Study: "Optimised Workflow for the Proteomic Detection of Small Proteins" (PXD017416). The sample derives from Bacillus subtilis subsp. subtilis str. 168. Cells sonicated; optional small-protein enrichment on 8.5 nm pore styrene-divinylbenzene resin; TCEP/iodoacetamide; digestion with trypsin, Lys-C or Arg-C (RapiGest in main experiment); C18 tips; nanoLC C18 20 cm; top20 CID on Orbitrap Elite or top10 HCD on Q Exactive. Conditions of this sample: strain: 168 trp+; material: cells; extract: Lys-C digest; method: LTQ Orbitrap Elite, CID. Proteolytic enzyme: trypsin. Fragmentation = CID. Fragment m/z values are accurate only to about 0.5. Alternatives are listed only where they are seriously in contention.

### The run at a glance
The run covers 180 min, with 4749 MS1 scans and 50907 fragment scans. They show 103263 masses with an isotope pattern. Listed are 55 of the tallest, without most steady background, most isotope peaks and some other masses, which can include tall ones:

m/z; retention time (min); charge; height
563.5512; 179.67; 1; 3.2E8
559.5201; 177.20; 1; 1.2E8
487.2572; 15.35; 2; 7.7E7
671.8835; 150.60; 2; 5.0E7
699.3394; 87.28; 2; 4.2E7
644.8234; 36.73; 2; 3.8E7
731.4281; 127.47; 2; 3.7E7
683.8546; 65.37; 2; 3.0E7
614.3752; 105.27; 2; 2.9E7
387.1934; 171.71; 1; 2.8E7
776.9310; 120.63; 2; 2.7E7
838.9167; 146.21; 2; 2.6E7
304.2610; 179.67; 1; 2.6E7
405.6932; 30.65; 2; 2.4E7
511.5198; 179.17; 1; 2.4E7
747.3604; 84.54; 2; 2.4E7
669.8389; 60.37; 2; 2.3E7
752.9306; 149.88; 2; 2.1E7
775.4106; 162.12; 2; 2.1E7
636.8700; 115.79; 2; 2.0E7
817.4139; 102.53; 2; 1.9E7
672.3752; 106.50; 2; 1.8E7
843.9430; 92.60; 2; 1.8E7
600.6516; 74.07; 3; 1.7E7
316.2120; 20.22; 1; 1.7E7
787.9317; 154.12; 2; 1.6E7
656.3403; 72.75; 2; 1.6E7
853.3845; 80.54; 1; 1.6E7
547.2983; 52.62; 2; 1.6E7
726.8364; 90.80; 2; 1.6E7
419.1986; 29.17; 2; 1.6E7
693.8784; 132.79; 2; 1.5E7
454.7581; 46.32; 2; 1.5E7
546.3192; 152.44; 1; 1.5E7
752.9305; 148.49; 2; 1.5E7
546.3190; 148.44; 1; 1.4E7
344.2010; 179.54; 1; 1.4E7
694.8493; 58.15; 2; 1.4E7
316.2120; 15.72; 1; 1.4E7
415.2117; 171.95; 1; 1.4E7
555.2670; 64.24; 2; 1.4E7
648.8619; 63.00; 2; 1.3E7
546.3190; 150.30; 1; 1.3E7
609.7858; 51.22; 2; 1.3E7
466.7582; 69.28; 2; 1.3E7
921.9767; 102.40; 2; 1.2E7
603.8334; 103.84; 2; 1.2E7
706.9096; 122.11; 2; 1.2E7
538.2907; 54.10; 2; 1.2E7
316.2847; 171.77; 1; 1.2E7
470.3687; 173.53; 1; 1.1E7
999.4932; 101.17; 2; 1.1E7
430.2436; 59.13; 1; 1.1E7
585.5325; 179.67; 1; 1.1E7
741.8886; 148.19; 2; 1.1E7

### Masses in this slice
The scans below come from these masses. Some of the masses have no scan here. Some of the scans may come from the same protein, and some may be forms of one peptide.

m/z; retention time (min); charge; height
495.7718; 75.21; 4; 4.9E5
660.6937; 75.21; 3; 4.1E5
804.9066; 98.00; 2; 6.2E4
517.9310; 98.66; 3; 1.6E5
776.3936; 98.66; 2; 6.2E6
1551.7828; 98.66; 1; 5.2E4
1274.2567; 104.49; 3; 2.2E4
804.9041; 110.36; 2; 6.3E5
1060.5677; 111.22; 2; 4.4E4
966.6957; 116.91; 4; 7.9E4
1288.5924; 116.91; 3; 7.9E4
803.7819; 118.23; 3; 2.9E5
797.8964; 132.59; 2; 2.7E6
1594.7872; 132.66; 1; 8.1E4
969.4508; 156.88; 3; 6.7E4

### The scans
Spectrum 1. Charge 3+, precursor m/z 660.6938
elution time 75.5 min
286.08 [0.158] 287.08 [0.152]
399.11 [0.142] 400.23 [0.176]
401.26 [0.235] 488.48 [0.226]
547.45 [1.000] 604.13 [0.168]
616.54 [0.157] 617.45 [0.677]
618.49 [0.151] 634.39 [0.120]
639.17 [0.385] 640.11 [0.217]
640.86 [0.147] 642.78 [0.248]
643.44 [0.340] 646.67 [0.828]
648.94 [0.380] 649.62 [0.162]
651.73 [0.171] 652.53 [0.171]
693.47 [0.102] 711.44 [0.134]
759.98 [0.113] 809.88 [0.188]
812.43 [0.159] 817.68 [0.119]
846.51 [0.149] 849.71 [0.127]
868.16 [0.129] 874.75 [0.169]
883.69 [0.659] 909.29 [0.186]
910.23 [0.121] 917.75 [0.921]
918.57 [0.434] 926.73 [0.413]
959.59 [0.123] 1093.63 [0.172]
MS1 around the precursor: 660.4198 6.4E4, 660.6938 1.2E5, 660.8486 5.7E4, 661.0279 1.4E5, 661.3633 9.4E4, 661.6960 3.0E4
Peak assignments: 693.47 (y6-H2O or y11-H2O^2+) | 711.44 (y6) | 817.68 (y13^2+) | 846.51 (b7) | 868.16 (y14^2+) | 917.75 (b15^2+) | 959.59 (b8)
Putative IDs:
1. (+43.01)-TTTTERILFYTGRIHK, fairly high

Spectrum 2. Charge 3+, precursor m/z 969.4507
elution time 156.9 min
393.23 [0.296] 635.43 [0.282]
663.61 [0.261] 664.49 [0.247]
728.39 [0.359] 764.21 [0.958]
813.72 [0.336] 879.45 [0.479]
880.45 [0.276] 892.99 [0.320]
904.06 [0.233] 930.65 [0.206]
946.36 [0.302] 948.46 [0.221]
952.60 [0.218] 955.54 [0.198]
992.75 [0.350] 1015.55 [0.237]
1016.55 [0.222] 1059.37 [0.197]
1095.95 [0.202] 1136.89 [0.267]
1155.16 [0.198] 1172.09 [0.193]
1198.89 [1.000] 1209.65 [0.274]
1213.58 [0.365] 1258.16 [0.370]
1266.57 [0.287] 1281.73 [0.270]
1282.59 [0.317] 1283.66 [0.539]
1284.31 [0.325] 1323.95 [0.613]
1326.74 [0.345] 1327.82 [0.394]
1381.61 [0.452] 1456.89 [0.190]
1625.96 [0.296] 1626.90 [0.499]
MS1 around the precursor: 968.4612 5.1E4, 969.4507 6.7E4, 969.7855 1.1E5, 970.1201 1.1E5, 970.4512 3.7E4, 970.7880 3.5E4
Peak assignments: -
Putative IDs: no peptide assigned

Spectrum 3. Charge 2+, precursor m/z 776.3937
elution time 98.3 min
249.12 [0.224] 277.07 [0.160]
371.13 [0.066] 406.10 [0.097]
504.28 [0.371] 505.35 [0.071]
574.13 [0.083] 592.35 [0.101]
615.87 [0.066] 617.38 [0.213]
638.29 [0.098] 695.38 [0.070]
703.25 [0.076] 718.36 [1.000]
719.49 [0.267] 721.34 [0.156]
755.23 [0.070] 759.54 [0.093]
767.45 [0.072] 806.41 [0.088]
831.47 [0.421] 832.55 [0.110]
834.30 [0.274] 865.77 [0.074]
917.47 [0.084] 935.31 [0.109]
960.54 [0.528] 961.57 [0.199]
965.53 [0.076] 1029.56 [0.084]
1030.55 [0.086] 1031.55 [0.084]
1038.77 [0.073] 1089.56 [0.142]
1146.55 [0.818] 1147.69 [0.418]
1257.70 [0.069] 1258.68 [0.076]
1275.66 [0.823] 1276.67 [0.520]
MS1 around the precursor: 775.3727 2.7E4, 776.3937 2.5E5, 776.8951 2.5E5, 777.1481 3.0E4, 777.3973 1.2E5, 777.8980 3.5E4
Peak assignments: 249.12 (a2) | 277.07 (b2) | 371.13 (y3-H2O) | 406.10 (b3) | 504.28 (y4) | 505.35 (y4 isotope) | 574.13 (y10^2+ or b5-H2O) | 592.35 (b5) | 617.38 (y5) | 638.29 (y11^2+) | 703.25 (b6-H2O) | 718.36 (y6) | 719.49 (y6 isotope) | 721.34 (b6) | 767.45 (precursor-H2O^2+) | 806.41 (a7) | 831.47 (y7) | 832.55 (y7 isotope) | 834.30 (b7) | 917.47 (b8-H2O) | 935.31 (b8) | 960.54 (y8) | 961.57 (y8 isotope) | 1030.55 (b9-H2O) | 1089.56 (y9) | 1146.55 (y10) | 1147.69 (y10 isotope) | 1257.70 (y11-H2O) | 1258.68 (y11-NH3) | 1275.66 (y11) | 1276.67 (y11 isotope)
Putative IDs:
1. YLEGEEITIDELK, high

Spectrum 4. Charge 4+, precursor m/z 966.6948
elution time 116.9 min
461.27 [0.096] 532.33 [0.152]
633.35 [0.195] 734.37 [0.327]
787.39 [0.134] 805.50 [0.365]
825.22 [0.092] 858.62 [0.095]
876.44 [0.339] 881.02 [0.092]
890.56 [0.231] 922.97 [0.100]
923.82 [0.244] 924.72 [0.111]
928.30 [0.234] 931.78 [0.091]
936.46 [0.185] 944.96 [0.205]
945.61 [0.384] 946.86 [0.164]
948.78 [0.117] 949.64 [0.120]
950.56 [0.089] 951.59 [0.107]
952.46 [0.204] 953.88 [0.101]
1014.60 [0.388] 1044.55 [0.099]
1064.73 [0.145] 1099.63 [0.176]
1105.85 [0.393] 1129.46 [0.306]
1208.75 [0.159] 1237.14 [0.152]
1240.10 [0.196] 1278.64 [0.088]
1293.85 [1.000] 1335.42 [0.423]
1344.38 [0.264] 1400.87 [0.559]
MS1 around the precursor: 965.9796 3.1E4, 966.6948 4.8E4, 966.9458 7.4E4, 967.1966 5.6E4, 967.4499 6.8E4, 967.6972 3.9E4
Peak assignments: -
Putative IDs: unassigned

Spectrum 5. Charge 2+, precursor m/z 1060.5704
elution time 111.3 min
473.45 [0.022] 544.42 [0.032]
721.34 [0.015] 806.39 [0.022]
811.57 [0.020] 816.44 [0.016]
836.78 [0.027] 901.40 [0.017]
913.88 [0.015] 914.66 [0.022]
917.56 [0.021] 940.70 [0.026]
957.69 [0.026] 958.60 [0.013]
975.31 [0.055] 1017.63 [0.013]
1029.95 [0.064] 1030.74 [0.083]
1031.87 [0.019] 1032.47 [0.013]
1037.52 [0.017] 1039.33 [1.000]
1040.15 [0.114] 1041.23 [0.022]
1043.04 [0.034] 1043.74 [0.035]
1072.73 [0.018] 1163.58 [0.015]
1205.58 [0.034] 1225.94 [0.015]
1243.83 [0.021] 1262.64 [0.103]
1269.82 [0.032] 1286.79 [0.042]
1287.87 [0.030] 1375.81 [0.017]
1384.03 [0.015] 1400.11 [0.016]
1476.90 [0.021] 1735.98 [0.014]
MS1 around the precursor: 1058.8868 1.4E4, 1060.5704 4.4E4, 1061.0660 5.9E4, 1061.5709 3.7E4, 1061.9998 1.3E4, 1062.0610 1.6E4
Peak assignments: 473.45 (y4) | 544.42 (y5) | 721.34 (b6) | 806.39 (a7) | 816.44 (b7-H2O) | 917.56 (b8-H2O) | 940.70 (y8-NH3) | 957.69 (y8) | 958.60 (y8 isotope) | 1030.74 (b9-H2O) | 1031.87 (b9-H2O isotope) | 1163.58 (b10) | 1269.82 (y11-NH3) | 1286.79 (y11) | 1287.87 (y11 isotope)
Putative IDs:
1. YLEGEEITIDELK(+43.01)AGIRK, low

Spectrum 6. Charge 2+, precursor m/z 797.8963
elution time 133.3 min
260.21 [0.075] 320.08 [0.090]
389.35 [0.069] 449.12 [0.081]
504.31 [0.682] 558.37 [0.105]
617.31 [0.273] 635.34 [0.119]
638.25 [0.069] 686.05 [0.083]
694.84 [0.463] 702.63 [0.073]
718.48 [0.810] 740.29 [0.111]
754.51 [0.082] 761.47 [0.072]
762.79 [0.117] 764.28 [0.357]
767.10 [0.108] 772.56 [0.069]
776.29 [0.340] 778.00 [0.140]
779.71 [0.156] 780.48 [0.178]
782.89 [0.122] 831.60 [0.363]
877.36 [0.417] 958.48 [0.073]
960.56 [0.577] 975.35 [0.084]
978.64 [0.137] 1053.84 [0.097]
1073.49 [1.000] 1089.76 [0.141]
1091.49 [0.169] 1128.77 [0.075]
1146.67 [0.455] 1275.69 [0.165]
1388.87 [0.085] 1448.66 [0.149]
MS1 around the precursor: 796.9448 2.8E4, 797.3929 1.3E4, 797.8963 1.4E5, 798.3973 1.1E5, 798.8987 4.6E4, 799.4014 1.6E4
Compared with scan 3, the neutral mass is about 43.01 Da heavier. The peaks in common include that scan's y4, y6, y7, y8, y9, y10, y11 and y11^2+. Moved by the same mass: scan 3's b2 to 320.08, b3 to 449.12, b5 to 635.34, b6 to 764.28, b7 to 877.36.
Peak assignments: 260.21 (y2) | 320.08 (b2) | 389.35 (y3) | 449.12 (b3) | 504.31 (y4) | 617.31 (y5 or b5-H2O) | 635.34 (b5) | 638.25 (y11^2+) | 686.05 (y12-H2O^2+) | 694.84 (y12^2+) | 718.48 (y6) | 764.28 (b6) | 831.60 (y7) | 877.36 (b7) | 960.56 (y8) | 978.64 (b8) | 1073.49 (b9-H2O) | 1089.76 (y9) | 1091.49 (b9) | 1128.77 (y10-H2O) | 1146.67 (y10) | 1275.69 (y11) | 1388.87 (y12) | 1448.66 (b12)
Putative IDs:
1. (+43.01)-YLEGEEITIDELK, fairly high

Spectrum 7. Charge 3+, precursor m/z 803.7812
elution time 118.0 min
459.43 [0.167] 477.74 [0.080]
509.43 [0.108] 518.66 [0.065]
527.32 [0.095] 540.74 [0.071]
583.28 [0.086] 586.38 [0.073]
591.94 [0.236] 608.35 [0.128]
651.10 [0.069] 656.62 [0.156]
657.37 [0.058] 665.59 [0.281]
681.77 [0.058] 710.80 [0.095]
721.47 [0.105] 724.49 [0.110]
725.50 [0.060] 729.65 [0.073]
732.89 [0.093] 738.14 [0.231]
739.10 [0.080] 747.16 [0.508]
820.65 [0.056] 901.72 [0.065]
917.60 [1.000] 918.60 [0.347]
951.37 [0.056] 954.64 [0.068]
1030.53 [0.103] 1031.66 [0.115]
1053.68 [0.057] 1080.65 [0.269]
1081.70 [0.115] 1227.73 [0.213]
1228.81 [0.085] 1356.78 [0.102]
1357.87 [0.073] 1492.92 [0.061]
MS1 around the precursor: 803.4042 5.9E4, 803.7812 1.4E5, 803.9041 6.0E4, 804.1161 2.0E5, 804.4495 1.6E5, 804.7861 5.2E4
Peak assignments: 459.43 (y9^2+) | 477.74 (b9^2+) | 509.43 (y5) | 527.32 (b10^2+) | 540.74 (y10^2+) | 583.28 (b11-H2O^2+ or b11-NH3^2+) | 591.94 (b11^2+) | 608.35 (y6) | 656.62 (b12-H2O^2+) | 665.59 (b12^2+) | 721.47 (y7) | 738.14 (b13-H2O^2+) | 747.16 (b13^2+) | 820.65 (y8) | 901.72 (b16^2+) | 917.60 (y9) | 918.60 (y9 isotope) | 951.37 (b17^2+) | 954.64 (b9) | 1053.68 (b10) | 1080.65 (y10) | 1081.70 (y10 isotope) | 1227.73 (y11) | 1228.81 (y11 isotope) | 1356.78 (y12) | 1357.87 (y12 isotope) | 1492.92 (b13)
Putative IDs:
1. (+43.01)-AGIRKGTLNVEFYPVLVGSAFK, very low

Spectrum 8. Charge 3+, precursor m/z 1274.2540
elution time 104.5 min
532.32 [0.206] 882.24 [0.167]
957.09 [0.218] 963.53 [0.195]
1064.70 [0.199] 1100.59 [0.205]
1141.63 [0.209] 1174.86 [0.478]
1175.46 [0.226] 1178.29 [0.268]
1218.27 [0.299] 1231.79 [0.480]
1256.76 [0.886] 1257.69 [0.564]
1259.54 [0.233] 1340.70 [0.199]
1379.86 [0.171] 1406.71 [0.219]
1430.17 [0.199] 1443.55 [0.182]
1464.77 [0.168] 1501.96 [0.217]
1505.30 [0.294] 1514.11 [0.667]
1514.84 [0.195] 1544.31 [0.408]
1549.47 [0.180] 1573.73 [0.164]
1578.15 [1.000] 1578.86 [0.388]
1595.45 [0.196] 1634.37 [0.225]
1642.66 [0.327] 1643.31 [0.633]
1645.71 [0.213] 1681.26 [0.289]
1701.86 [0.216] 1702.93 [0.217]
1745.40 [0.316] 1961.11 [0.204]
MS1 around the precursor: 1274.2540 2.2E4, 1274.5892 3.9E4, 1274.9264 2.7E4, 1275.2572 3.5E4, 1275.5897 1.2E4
Peak assignments: 532.32 (y4) | 882.24 (b23^3+ or b9) | 963.53 (y9) | 1064.70 (y10) | 1141.63 (b11) | 1174.86 (y31^3+) | 1178.29 (b20-H2O^2+) | 1256.76 (b12) | 1257.69 (b12 isotope) | 1340.70 (y23^2+) | 1514.11 (y26^2+) | 1544.31 (b28^2+) | 1549.47 (y27^2+) | 1573.73 (b14) | 1578.15 (y28^2+) | 1642.66 (y29^2+) | 1645.71 (b30^2+) | 1701.86 (y30-H2O^2+)
Putative IDs:
1. IGETHEGASQMDWMEQEQERGITITSAATTAQWK, fairly high

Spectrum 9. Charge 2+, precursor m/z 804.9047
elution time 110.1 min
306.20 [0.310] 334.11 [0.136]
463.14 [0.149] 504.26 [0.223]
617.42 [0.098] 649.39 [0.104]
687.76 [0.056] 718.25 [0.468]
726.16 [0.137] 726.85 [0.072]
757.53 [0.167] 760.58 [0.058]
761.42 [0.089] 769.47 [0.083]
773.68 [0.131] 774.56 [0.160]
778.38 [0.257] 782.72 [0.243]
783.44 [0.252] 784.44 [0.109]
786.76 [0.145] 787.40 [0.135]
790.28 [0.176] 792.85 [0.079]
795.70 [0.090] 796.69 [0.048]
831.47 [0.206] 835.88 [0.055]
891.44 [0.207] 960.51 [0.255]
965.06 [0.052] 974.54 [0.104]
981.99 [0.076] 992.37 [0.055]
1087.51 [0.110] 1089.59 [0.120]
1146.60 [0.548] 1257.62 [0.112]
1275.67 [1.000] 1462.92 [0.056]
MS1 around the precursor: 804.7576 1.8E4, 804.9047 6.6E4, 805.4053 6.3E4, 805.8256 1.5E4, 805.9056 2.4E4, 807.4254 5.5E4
Relative to scan 3, the neutral mass is about 57.02 Da heavier. Shared peaks include that scan's y4, y5, y6, y7, y8, y9, y10 and y11. Moved by the same mass: scan 3's b2 to 334.11, b3 to 463.14, b5 to 649.39, b6 to 778.38, b7 to 891.44.
Peak assignments: 306.20 (a2) | 334.11 (b2) | 463.14 (b3) | 504.26 (y4) | 617.42 (y5) | 649.39 (b5) | 718.25 (y6) | 778.38 (b6) | 795.70 (precursor-H2O^2+) | 831.47 (y7) | 891.44 (b7) | 960.51 (y8) | 974.54 (b8-H2O) | 992.37 (b8) | 1087.51 (b9-H2O) | 1089.59 (y9) | 1146.60 (y10) | 1257.62 (y11-H2O) | 1275.67 (y11)
Putative IDs:
1. (+57.02)-YLEGEEITIDELK, low

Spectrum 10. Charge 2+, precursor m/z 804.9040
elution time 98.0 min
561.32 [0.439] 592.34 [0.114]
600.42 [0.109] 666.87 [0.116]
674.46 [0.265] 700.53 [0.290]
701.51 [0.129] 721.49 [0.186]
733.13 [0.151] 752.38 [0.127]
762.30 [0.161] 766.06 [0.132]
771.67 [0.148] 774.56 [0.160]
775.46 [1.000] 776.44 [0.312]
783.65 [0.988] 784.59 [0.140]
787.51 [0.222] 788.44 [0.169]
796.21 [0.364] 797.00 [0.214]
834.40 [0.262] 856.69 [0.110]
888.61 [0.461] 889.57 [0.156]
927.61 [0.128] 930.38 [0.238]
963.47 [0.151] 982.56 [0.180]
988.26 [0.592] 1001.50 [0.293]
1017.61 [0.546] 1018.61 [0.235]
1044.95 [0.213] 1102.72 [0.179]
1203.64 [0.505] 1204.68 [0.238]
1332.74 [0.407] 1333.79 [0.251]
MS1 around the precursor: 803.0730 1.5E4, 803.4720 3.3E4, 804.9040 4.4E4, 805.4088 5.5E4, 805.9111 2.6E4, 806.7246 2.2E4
Peak assignments: 561.32 (y4) | 592.34 (b5) | 666.87 (y11^2+) | 674.46 (y5) | 721.49 (b6) | 775.46 (y6) | 776.44 (y6 isotope) | 796.21 (precursor-H2O^2+) | 834.40 (b7) | 888.61 (y7) | 889.57 (y7 isotope) | 1017.61 (y8) | 1018.61 (y8 isotope) | 1203.64 (y10) | 1204.68 (y10 isotope) | 1332.74 (y11) | 1333.79 (y11 isotope)
Putative IDs:
1. YLEGEEITID(+57.02)ELK, low
2. YLEGEEITIDE(+57.02)LK, very low
The site of the modification is ambiguous.

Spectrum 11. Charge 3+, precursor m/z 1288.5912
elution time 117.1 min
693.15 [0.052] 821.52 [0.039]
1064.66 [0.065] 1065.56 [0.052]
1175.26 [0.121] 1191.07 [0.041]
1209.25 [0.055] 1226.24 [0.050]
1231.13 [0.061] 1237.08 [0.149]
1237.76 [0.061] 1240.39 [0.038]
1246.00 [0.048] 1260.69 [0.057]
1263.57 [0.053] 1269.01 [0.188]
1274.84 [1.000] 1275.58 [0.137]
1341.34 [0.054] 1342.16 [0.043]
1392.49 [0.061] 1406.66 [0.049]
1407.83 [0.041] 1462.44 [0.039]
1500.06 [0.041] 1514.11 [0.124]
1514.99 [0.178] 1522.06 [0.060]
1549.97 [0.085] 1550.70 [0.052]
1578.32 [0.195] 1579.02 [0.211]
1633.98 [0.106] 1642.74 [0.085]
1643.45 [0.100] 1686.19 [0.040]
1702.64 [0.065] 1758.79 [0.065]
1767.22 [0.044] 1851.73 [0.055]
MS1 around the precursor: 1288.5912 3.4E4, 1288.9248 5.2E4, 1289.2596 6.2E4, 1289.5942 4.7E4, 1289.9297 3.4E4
Peak assignments: 1064.66 (y10) | 1065.56 (y10 isotope) | 1237.08 (b21^2+) | 1260.69 (y12-H2O) | 1514.11 (y26^2+) | 1642.74 (y29^2+)
Putative IDs:
1. (+43.01)-IGETHEGASQMDWMEQEQERGITITSAATTAQWK, very low

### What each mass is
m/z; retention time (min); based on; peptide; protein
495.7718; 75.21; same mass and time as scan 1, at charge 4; (+43.01)-TTTTERILFYTGRIHK; fusA
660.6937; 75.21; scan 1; (+43.01)-TTTTERILFYTGRIHK; fusA
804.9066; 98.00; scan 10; YLEGEEITID(+57.02)ELK (only a guess); fusA, if the peptide is right
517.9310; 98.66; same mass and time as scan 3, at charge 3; YLEGEEITIDELK; fusA
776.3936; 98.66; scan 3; YLEGEEITIDELK; fusA
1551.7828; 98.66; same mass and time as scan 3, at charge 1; YLEGEEITIDELK; fusA
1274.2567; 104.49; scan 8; IGETHEGASQMDWMEQEQERGITITSAATTAQWK; fusA
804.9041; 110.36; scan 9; (+57.02)-YLEGEEITIDELK (uncertain); fusA, if the peptide is right
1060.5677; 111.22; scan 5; YLEGEEITIDELK(+43.01)AGIRK (only a guess); fusA, if the peptide is right
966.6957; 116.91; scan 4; not assigned; -
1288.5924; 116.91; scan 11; (+43.01)-IGETHEGASQMDWMEQEQERGITITSAATTAQWK (only a guess); fusA, if the peptide is right
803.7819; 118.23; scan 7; (+43.01)-AGIRKGTLNVEFYPVLVGSAFK (only a guess); fusA, if the peptide is right
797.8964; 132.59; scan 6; (+43.01)-YLEGEEITIDELK; fusA
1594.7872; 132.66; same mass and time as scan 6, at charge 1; (+43.01)-YLEGEEITIDELK; fusA
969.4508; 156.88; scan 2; not assigned; -

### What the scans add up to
- Scans 1, 3, 6 and 8: 3 peptides of Elongation factor G (fusA, P80868). These scans cover residues 24-73 and 229-241 of its 692 residues. Scans 5, 7, 9, 10 and 11 may belong here too.